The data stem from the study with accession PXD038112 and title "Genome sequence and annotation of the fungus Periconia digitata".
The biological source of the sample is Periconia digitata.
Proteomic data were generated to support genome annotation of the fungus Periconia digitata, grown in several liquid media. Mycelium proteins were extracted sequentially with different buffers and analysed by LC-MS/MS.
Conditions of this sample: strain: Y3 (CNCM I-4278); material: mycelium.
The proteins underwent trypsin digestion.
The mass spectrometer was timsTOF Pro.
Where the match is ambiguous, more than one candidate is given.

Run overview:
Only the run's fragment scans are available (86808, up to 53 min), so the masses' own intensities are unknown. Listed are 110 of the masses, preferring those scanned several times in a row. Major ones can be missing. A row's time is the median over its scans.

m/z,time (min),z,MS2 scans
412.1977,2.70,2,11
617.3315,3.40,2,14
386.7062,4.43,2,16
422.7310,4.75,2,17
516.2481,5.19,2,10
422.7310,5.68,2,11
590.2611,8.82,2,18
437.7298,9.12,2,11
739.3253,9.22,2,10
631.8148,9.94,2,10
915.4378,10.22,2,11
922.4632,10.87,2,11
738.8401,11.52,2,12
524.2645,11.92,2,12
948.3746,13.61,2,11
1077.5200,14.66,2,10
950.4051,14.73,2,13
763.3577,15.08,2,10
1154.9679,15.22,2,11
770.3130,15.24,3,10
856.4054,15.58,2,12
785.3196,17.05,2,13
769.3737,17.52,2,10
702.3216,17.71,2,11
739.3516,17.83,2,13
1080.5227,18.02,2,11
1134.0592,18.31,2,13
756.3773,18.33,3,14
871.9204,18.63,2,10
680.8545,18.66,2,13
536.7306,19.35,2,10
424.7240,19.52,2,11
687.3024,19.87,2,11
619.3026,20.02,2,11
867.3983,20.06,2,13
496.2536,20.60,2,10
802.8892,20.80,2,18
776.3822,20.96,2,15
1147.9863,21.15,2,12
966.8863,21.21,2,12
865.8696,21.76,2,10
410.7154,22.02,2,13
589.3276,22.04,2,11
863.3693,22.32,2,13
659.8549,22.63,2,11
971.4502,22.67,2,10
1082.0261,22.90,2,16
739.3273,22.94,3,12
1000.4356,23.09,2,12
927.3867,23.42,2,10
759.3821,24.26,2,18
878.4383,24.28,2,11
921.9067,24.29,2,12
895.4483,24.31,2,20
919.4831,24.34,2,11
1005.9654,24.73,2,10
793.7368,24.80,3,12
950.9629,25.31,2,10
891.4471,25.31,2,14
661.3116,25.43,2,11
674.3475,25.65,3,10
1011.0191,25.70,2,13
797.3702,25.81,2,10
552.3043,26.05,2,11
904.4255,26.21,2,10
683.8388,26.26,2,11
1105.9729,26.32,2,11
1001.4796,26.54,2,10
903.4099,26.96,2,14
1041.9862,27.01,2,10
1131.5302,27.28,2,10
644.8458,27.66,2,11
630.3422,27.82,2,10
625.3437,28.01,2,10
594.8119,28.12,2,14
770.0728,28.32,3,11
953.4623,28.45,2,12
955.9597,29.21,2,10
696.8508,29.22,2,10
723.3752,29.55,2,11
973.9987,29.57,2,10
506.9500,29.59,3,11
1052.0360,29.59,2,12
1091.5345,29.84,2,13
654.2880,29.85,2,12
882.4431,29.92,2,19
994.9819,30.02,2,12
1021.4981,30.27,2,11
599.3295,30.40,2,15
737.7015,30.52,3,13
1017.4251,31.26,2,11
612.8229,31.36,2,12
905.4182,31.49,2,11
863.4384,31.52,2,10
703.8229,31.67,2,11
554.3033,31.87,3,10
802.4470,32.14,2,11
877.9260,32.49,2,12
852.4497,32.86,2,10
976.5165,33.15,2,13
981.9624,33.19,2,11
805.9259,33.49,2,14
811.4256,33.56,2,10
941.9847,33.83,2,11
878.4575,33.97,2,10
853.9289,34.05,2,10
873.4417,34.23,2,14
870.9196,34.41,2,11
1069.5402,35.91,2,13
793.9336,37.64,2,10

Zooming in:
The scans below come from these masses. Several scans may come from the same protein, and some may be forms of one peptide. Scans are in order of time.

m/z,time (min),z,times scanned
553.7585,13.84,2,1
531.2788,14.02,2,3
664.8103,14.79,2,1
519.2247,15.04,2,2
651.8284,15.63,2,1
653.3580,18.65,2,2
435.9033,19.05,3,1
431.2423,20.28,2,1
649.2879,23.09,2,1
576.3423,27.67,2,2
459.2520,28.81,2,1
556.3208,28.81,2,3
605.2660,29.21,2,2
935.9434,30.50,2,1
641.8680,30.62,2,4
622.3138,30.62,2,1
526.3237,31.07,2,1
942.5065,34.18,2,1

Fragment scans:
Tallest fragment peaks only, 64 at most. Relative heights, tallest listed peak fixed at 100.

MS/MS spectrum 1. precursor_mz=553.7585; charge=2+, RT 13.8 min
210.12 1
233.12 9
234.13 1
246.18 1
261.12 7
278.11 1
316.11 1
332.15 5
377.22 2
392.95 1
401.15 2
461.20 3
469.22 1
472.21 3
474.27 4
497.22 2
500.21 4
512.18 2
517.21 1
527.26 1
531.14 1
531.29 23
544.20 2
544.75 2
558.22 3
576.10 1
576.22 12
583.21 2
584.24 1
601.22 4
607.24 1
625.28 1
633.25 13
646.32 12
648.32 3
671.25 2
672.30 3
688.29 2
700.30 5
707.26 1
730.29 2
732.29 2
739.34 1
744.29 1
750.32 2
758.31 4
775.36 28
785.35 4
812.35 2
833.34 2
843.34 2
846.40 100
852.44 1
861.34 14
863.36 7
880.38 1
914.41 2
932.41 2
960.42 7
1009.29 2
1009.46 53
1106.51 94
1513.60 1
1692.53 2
Candidate peptides: {"PYAEDGPMVK": 0.99}
From: amidase (PDIGIT_LOCUS7757, A0A9W4UGP9)
Peak labels: a2 (233.12) | y2 (246.18) | b2 (261.12) | internal AED (316.11) | b3 (332.15) | y3 (377.22) | internal DGPM (401.15) | b4 (461.20) | y4 (474.27) | y5 (531.29) | parent-H2O++ (544.75) | b5-H2O (558.22) | b5 (576.22) | b6 (633.25) | y6 (646.32) | b7 (730.29) | y7 (775.36) | a8 (833.34) | b8-H2O (843.34) | y8 (846.40) | b8 (861.34) | a9 (932.41) | b9 (960.42) | y9 (1009.46) | parent (1106.51)

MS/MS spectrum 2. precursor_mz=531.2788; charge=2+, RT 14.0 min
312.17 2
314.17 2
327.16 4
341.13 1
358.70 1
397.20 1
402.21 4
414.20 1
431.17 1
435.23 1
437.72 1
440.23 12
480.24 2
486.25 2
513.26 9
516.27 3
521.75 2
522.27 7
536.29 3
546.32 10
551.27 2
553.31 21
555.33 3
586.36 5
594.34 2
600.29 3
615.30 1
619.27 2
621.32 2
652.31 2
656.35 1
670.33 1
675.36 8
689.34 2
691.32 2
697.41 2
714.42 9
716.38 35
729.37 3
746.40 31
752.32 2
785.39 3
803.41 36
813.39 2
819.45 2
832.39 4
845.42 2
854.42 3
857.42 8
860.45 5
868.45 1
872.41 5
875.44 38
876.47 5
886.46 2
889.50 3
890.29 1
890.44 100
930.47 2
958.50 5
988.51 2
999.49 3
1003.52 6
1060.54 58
Candidate peptides: {"GLSSYLQHR isolated at M+1": 0.99}
From: amidase (PDIGIT_LOCUS7757, A0A9W4UGP9)
Peak labels: y2 (312.17) | b4-H2O (327.16) | y5++ (358.70) | y6++ (402.21) | y3 (440.23) | parent-NH3++ (522.27) | y4-NH3 (536.29) | y4 (553.31) | b6 (621.32) | y5 (716.38) | y6-H2O (785.39) | y6 (803.41) | y7-H2O (872.41) | y7 (890.44) | y8 (1003.52) | parent (1060.54)

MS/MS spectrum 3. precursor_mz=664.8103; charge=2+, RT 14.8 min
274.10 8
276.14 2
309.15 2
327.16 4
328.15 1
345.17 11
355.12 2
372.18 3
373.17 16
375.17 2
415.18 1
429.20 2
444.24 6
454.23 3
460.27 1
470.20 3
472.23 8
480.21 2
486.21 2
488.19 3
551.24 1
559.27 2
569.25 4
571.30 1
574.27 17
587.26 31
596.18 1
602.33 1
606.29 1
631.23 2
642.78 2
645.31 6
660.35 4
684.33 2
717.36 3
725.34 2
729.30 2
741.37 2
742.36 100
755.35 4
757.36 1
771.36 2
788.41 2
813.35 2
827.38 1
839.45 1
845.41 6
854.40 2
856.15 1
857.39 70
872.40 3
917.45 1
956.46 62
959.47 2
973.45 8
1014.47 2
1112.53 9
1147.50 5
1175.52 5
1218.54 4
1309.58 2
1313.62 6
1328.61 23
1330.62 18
Candidate peptides: {"TDGVVDPAPAC(cam)AR": 0.99}
From: amidase (PDIGIT_LOCUS7757, A0A9W4UGP9)
Peak labels: b3 (274.10) | b4 (373.17) | y8++ (429.20) | a5 (444.24) | b5-H2O (454.23) | b5 (472.23) | a6 (559.27) | b6-H2O (569.25) | y5 (574.27) | b6 (587.26) | y6 (645.31) | b7 (684.33) | y7-NH3 (725.34) | y7 (742.36) | b8 (755.35) | y8 (857.39) | y9 (956.46) | y11 (1112.53) | parent (1328.61)

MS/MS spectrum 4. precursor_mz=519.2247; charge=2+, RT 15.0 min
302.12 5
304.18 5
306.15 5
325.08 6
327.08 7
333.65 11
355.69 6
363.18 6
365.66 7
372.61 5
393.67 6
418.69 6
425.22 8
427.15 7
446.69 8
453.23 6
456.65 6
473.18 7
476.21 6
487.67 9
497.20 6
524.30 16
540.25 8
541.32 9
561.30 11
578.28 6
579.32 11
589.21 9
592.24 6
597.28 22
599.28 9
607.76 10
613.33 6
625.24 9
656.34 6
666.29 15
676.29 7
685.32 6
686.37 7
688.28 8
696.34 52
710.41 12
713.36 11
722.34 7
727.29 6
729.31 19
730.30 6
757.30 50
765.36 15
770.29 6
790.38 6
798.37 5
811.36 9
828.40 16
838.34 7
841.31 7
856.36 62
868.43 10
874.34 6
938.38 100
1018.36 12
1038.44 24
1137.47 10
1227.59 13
Candidate peptides: {"VPAHFSGC(cam)Y": 0.95}
From: amidase (PDIGIT_LOCUS7757, A0A9W4UGP9)
Peak labels: internal PAHF (453.23) | internal PAHFS (540.25) | internal PAHFSG (597.28) | b7 (696.34) | y6 (770.29) | y7 (841.31) | y8 (938.38)

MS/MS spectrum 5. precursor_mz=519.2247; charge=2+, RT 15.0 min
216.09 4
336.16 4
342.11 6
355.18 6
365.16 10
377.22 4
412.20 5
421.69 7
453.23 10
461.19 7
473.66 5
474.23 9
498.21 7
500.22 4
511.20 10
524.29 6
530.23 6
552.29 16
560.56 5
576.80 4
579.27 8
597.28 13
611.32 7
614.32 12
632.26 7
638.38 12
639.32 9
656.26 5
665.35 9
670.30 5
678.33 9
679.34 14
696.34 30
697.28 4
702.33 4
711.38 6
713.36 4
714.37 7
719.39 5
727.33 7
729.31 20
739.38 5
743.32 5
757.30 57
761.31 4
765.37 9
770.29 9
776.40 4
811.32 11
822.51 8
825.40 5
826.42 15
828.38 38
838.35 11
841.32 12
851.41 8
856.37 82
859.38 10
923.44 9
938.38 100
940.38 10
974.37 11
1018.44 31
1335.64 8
Same precursor as scan 4 and at about the same time. The peaks in common include that scan's b7, y6, y7 and y8.
Candidate peptides: {"VPAHFSGC(cam)Y": 0.99}
From: amidase (PDIGIT_LOCUS7757, A0A9W4UGP9)
Peak labels: y2 (342.11) | b5 (552.29) | internal PAHFSG (597.28) | a6 (611.32) | b6 (639.32) | b7-H2O (678.33) | b7 (696.34) | y6 (770.29) | a8 (828.38) | b8-H2O (838.35) | y7 (841.32) | b8 (856.37) | y8 (938.38)

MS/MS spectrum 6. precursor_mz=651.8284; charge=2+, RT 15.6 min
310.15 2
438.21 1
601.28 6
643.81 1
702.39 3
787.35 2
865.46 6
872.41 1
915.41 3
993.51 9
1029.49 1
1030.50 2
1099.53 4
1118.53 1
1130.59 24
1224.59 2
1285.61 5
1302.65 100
Candidate peptides: {"TAHQYWQLAGK": 0.99}
From: amidase (PDIGIT_LOCUS7757, A0A9W4UGP9)
Peak labels: b3 (310.15) | b4 (438.21) | b5 (601.28) | y6 (702.39) | b6 (787.35) | y7 (865.46) | b7 (915.41) | y8 (993.51) | b9 (1099.53) | y9 (1130.59) | parent (1302.65)

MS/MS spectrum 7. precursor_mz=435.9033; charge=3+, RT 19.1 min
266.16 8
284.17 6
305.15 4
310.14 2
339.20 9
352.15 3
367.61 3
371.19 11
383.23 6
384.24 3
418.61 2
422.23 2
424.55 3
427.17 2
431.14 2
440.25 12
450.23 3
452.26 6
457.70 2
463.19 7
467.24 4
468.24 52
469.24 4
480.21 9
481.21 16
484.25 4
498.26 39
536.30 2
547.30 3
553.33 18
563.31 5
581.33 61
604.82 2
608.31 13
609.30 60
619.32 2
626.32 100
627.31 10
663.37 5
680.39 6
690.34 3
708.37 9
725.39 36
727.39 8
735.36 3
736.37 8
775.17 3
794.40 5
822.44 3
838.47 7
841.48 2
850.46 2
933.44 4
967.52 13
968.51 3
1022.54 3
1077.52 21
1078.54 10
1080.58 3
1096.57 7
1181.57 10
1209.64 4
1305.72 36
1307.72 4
Candidate peptides: {"PIQELVQDVHK": 0.99}
From: amidase (PDIGIT_LOCUS7757, A0A9W4UGP9)
Peak labels: y2-H2O (266.16) | y2 (284.17) | y5-NH3++ (305.15) | b3 (339.20) | internal IQE (371.19) | y3 (383.23) | a4 (440.25) | b4-H2O (450.23) | b4 (468.24) | internal QDVH (480.21) | y8++ (484.25) | y4 (498.26) | a5 (553.33) | b5-H2O (563.31) | b5 (581.33) | y10++ (604.82) | y5-H2O (608.31) | y5-NH3 (609.30) | y5 (626.32) | b6-NH3 (663.37) | b6 (680.39) | y6-NH3 (708.37) | y6 (725.39) | y7 (838.47) | y8 (967.52) | b9 (1022.54) | y9-NH3 (1078.54)

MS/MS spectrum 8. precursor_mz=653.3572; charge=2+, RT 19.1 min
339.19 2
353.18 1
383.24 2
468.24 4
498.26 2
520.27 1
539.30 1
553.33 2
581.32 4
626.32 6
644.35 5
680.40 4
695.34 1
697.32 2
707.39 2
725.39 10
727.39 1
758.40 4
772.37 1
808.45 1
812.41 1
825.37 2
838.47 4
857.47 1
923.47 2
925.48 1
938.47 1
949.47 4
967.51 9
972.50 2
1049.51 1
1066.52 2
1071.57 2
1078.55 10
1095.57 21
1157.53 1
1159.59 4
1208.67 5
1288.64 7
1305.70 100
Same neutral mass as scan 7, at another charge and at about the same time. The peaks in common include scan 7's b5, b6, y3, y4, y5, y6, y7 and y8.
Candidate peptides: {"PIQELVQDVHK": 0.99}
From: amidase (PDIGIT_LOCUS7757, A0A9W4UGP9)
Peak labels: y3 (383.24) | b4 (468.24) | y4 (498.26) | a5 (553.33) | b5 (581.32) | y5 (626.32) | parent-H2O++ (644.35) | b6 (680.40) | y6 (725.39) | b7 (808.45) | y7 (838.47) | b8 (923.47) | y8 (967.51) | y9-NH3 (1078.55) | y9 (1095.57) | b10 (1159.59) | y10 (1208.67) | parent (1305.70)

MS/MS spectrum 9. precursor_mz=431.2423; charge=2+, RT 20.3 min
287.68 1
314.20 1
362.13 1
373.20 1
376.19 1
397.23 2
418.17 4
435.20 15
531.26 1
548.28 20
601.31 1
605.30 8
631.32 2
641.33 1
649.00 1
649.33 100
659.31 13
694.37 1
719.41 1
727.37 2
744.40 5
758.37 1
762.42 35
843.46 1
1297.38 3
Candidate peptides: {"VLTIMER": 0.99}
From: amidase (PDIGIT_LOCUS7757, A0A9W4UGP9)
Peak labels: y6-NH3++ (373.20) | y3-NH3 (418.17) | y3 (435.20) | y4-NH3 (531.26) | y4 (548.28) | y5-H2O (631.32) | y5 (649.33) | y6-H2O (744.40) | y6 (762.42)

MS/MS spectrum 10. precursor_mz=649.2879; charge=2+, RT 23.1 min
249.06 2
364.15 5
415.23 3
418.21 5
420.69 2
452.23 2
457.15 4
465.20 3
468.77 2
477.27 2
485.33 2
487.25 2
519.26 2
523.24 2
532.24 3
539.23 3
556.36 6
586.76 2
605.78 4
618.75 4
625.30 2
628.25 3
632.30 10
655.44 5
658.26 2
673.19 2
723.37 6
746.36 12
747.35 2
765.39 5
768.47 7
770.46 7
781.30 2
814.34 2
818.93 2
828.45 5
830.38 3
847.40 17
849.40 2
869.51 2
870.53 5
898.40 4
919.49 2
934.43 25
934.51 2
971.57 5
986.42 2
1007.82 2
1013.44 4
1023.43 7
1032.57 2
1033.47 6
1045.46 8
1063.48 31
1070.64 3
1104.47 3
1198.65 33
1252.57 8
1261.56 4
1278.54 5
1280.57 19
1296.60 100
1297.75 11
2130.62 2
Candidate peptides: {"SFESTNDVWGR": 0.99}
From: amidase (PDIGIT_LOCUS7757, A0A9W4UGP9)
Peak labels: b3 (364.15) | y3 (418.21) | y9-H2O++ (523.24) | y9++ (532.24) | y10++ (605.78) | y5 (632.30) | y6 (746.36) | b7 (781.30) | y7-NH3 (830.38) | y7 (847.40) | y8 (934.43) | y9-H2O (1045.46) | y9 (1063.48)

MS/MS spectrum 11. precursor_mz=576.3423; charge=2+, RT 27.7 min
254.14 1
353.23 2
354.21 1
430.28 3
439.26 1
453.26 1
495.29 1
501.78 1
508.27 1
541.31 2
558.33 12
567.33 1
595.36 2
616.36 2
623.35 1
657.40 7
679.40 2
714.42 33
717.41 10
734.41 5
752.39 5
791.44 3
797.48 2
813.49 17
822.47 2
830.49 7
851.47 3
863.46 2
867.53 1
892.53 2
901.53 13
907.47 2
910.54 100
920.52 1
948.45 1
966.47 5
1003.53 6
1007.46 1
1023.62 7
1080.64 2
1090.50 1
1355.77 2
Candidate peptides: {"AGLPVGVQVVGR": 0.99}
From: amidase (PDIGIT_LOCUS7757, A0A9W4UGP9)
Peak labels: y4 (430.28) | b6 (495.29) | y5-NH3 (541.31) | y5 (558.33) | parent-H2O++ (567.33) | y6 (657.40) | y7 (714.42) | y8 (813.49) | y9 (910.54) | y10 (1023.62) | y11 (1080.64)

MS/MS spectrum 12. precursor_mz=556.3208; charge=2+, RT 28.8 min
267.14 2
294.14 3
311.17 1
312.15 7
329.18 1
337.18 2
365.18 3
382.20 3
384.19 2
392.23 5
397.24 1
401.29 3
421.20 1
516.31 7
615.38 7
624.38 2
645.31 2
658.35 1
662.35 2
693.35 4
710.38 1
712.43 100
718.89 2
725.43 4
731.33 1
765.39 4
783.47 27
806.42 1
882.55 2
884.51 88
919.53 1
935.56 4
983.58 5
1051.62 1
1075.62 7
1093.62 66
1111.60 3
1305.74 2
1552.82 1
Candidate peptides: {"QVTAPVDILR": 0.99}
From: amidase (PDIGIT_LOCUS7757, A0A9W4UGP9)
Peak labels: b3-H2O (311.17) | b3-NH3 (312.15) | b3 (329.18) | b4-H2O (382.20) | y7++ (392.23) | y3 (401.29) | y4 (516.31) | y5 (615.38) | b7-H2O (693.35) | y6 (712.43) | y7 (783.47) | b8-H2O (806.42) | y8 (884.51) | b9-H2O (919.53) | y9 (983.58)

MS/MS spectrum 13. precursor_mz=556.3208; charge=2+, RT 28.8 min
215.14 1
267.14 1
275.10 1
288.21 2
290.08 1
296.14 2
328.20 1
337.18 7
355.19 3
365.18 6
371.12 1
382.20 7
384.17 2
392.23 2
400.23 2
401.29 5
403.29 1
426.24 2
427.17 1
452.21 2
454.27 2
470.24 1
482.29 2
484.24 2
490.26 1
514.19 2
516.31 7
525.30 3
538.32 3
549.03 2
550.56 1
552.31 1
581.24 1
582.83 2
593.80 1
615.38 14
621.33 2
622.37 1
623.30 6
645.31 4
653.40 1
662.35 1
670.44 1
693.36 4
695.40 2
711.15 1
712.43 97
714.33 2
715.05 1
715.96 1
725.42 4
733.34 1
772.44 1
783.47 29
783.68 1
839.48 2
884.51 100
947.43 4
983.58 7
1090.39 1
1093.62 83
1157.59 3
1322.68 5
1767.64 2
Same precursor as scan 12 and at about the same time. The peaks in common include that scan's y3, y4, y5, y6, y7, y7++, y8 and y9.
Candidate peptides: {"QVTAPVDILR": 0.99}
From: amidase (PDIGIT_LOCUS7757, A0A9W4UGP9)
Peak labels: b4-H2O (382.20) | y7++ (392.23) | y3 (401.29) | y4 (516.31) | internal PVDIL (538.32) | y5 (615.38) | b7-H2O (693.36) | y6-NH3 (695.40) | y6 (712.43) | y7 (783.47) | y8 (884.51) | y9 (983.58)

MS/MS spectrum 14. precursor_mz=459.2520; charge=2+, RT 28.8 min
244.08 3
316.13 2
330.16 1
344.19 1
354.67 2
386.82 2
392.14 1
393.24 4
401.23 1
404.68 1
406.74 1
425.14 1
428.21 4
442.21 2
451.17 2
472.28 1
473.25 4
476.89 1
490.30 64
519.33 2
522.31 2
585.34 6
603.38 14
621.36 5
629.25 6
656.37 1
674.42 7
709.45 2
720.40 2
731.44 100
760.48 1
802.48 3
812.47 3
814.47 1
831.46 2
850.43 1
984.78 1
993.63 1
Candidate peptides: {"DAGAIPFVK": 0.99}
From: amidase (PDIGIT_LOCUS7757, A0A9W4UGP9)
Peak labels: internal PFV (344.19) | y3 (393.24) | b5 (428.21) | y4 (490.30) | y5 (603.38) | y6 (674.42) | y7 (731.44) | y8 (802.48)

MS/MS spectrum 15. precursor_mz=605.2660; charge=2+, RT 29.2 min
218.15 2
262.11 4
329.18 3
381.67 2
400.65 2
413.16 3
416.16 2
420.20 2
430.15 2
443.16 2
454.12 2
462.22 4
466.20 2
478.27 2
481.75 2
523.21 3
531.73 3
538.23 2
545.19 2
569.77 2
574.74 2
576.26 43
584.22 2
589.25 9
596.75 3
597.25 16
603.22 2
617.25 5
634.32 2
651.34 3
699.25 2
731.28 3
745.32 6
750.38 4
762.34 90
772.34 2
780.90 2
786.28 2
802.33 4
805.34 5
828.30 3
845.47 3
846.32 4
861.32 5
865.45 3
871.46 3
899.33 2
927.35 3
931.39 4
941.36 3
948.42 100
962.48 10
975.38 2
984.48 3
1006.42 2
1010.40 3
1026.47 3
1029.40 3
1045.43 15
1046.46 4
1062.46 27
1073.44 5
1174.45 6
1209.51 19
Candidate peptides: {"FNWWNDEAK": 0.99}
From: amidase (PDIGIT_LOCUS7757, A0A9W4UGP9)
Peak labels: y2 (218.15) | b2 (262.11) | y3-H2O (329.18) | y6++ (381.67) | a3 (420.20) | internal NDEA (430.15) | y4 (462.22) | y7-NH3++ (466.20) | y8++ (531.73) | y5 (576.26) | parent-NH3++ (596.75) | b4-NH3 (617.25) | y6-NH3 (745.32) | y6 (762.34) | b6-NH3 (846.32) | y7-NH3 (931.39) | y7 (948.42) | y8 (1062.46)

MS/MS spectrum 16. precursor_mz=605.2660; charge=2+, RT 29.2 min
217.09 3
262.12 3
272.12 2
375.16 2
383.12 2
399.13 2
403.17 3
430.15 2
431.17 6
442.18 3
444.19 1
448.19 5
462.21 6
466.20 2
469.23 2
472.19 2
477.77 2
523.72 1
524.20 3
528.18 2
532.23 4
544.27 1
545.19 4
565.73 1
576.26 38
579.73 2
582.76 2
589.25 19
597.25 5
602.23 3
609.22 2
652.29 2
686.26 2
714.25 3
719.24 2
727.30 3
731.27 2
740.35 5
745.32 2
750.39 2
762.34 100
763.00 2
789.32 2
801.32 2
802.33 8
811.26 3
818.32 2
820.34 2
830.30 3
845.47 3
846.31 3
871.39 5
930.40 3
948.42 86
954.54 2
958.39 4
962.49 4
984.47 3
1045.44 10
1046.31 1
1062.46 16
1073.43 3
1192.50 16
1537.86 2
The same precursor as scan 15 and at about the same time. The peaks in common include that scan's b2, y4, y5, y6, y7 and y8.
Candidate peptides: {"FNWWNDEAK": 0.99}
From: amidase (PDIGIT_LOCUS7757, A0A9W4UGP9)
Peak labels: b2 (262.12) | internal NDEA (430.15) | b3-NH3 (431.17) | b3 (448.19) | y4 (462.21) | y7-NH3++ (466.20) | internal WNDE (545.19) | y5 (576.26) | internal WWND (602.23) | y6-NH3 (745.32) | y6 (762.34) | b6-NH3 (846.31) | y7-H2O (930.40) | y7 (948.42) | y8-NH3 (1045.44) | y8 (1062.46)

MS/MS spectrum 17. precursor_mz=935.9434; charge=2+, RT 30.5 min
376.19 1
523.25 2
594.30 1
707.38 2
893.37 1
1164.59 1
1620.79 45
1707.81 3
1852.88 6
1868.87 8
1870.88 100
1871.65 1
Candidate peptides: {"YSPGGSTGGESALLAFGGSR": 0.90}
From: amidase (PDIGIT_LOCUS7757, A0A9W4UGP9)
Peak labels: y4 (376.19) | y5 (523.25) | y6 (594.30) | y7 (707.38) | b10 (893.37) | y12 (1164.59) | y18 (1620.79) | y19 (1707.81) | parent (1870.88)

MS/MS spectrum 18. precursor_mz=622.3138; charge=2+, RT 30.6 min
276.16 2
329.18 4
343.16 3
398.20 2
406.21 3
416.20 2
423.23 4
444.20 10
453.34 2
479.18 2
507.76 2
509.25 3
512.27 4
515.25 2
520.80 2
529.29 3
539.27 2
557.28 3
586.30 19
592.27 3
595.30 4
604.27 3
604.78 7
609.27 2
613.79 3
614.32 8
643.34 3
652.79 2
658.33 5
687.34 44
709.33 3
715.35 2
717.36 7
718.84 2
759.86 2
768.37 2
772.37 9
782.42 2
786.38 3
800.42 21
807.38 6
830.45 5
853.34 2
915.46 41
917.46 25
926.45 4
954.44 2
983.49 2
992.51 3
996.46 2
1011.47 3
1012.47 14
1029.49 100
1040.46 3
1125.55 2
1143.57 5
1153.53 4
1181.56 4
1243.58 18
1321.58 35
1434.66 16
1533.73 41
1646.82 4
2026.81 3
Candidate peptides: {"TLNDLTYFTR": 0.99}
From: amidase (PDIGIT_LOCUS7757, A0A9W4UGP9)
Peak labels: y2 (276.16) | b3 (329.18) | y3-NH3 (406.21) | y3 (423.23) | b4 (444.20) | y8++ (515.25) | a5 (529.29) | b5-H2O (539.27) | b5 (557.28) | y4 (586.30) | b6 (658.33) | y5 (687.34) | y6-H2O (782.42) | y6 (800.42) | y7 (915.46) | y8-H2O (1011.47) | y8-NH3 (1012.47) | y8 (1029.49) | y9-NH3 (1125.55)

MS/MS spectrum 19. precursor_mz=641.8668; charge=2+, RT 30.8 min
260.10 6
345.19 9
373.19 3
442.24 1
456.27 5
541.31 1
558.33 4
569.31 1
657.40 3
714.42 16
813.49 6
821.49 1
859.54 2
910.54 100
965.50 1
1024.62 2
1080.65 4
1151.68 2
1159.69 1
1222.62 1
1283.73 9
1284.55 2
Relative to scan 11, this peptide measures about 131.05 Da heavier. Shared peaks include that scan's y5, y6, y7, y8, y9 and y11.
Candidate peptides: {"MAGLPVGVQVVGR": 0.99}
From: amidase (PDIGIT_LOCUS7757, A0A9W4UGP9)
Peak labels: b3 (260.10) | a4 (345.19) | b4 (373.19) | y5-NH3 (541.31) | y5 (558.33) | b6 (569.31) | y6 (657.40) | y7 (714.42) | y8 (813.49) | y9 (910.54) | y11 (1080.65) | y12 (1151.68)

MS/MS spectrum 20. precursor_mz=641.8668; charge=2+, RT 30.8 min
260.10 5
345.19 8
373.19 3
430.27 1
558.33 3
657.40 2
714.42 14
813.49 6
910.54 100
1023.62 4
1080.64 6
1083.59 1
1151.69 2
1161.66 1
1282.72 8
The same precursor as scan 19 and at about the same time. Recurring here: scan 19's b4, y5, y6, y7, y8, y9, y11 and y12.
Candidate peptides: {"MAGLPVGVQVVGR": 0.99}
From: amidase (PDIGIT_LOCUS7757, A0A9W4UGP9)
Peak labels: b3 (260.10) | a4 (345.19) | b4 (373.19) | y4 (430.27) | y5 (558.33) | y6 (657.40) | y7 (714.42) | y8 (813.49) | y9 (910.54) | y10 (1023.62) | y11 (1080.64) | y12 (1151.69) | parent (1282.72)

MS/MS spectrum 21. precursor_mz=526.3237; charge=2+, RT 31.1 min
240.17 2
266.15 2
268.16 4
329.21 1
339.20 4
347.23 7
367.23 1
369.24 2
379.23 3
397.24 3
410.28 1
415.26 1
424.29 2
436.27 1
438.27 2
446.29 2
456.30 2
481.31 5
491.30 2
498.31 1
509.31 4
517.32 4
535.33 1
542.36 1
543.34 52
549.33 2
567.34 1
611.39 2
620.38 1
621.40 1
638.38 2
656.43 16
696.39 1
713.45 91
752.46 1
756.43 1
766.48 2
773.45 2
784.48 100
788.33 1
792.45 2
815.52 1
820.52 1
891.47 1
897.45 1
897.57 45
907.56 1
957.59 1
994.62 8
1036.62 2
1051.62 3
Candidate peptides: {"GPLAGIPVSLK": 0.99}
From: amidase (PDIGIT_LOCUS7757, A0A9W4UGP9)
Peak labels: a3 (240.17) | b3 (268.16) | y3-H2O (329.21) | b4 (339.20) | y3 (347.23) | internal GIPV (367.23) | internal IPVS (397.24) | y4 (446.29) | a6 (481.31) | b6-H2O (491.30) | b6 (509.31) | parent-H2O++ (517.32) | y5 (543.34) | internal PLAGIP (549.33) | y6 (656.43) | y7 (713.45) | y8-H2O (766.48) | y8 (784.48) | b9 (792.45) | y9 (897.57) | y10 (994.62)

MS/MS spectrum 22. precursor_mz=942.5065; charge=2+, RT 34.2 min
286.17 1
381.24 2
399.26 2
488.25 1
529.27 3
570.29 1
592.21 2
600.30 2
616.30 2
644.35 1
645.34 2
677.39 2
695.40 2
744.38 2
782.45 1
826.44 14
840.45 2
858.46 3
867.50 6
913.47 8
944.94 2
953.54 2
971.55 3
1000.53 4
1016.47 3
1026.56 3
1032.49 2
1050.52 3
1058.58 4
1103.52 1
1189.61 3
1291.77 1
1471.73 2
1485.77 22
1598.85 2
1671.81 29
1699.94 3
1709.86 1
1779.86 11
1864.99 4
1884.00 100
Candidate peptides: {"IATLPQAYLSPLSPQER": 0.99}
From: amidase (PDIGIT_LOCUS7757, A0A9W4UGP9)
Peak labels: b3 (286.17) | b4-H2O (381.24) | b4 (399.26) | y4 (529.27) | y5 (616.30) | b7-H2O (677.39) | b7 (695.40) | y7 (826.44) | b8-H2O (840.45) | b8 (858.46) | y8 (913.47) | b9-H2O (953.54) | b9 (971.55) | y9 (1026.56) | b10 (1058.58) | y10 (1189.61) | y13 (1485.77) | y14 (1598.85)

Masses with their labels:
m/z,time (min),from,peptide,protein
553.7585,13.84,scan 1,PYAEDGPMVK,amidase (A0A9W4UGP9)
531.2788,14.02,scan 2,GLSSYLQHR isolated at M+1,amidase (A0A9W4UGP9)
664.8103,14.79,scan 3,TDGVVDPAPAC(cam)AR,amidase (A0A9W4UGP9)
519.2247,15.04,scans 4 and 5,VPAHFSGC(cam)Y,amidase (A0A9W4UGP9)
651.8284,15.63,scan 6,TAHQYWQLAGK,amidase (A0A9W4UGP9)
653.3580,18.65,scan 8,PIQELVQDVHK,amidase (A0A9W4UGP9)
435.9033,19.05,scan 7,PIQELVQDVHK,amidase (A0A9W4UGP9)
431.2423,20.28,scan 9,VLTIMER,amidase (A0A9W4UGP9)
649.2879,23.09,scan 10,SFESTNDVWGR,amidase (A0A9W4UGP9)
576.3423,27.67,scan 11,AGLPVGVQVVGR,amidase (A0A9W4UGP9)
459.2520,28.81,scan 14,DAGAIPFVK,amidase (A0A9W4UGP9)
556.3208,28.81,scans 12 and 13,QVTAPVDILR,amidase (A0A9W4UGP9)
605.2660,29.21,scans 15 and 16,FNWWNDEAK,amidase (A0A9W4UGP9)
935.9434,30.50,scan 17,YSPGGSTGGESALLAFGGSR,amidase (A0A9W4UGP9)
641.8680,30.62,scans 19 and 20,MAGLPVGVQVVGR,amidase (A0A9W4UGP9)
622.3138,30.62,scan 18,TLNDLTYFTR,amidase (A0A9W4UGP9)
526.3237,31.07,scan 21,GPLAGIPVSLK,amidase (A0A9W4UGP9)
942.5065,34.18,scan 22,IATLPQAYLSPLSPQER,amidase (A0A9W4UGP9)

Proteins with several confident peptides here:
- Scans 1, 2, 3, 4, 5, 6, 7, 8, 9, 10, 11, 12, 13, 14, 15, 16, 17, 18, 19, 20, 21 and 22: 17 peptides of amidase (PDIGIT_LOCUS7757, A0A9W4UGP9). These scans cover residues 2-10, 24-40, 46-66, 102-112, 133-142, 146-154, 163-173, 182-201, 214-222, 256-265, 305-317, 415-425, 434-442, 521-533 and 540-546 of its 564 residues.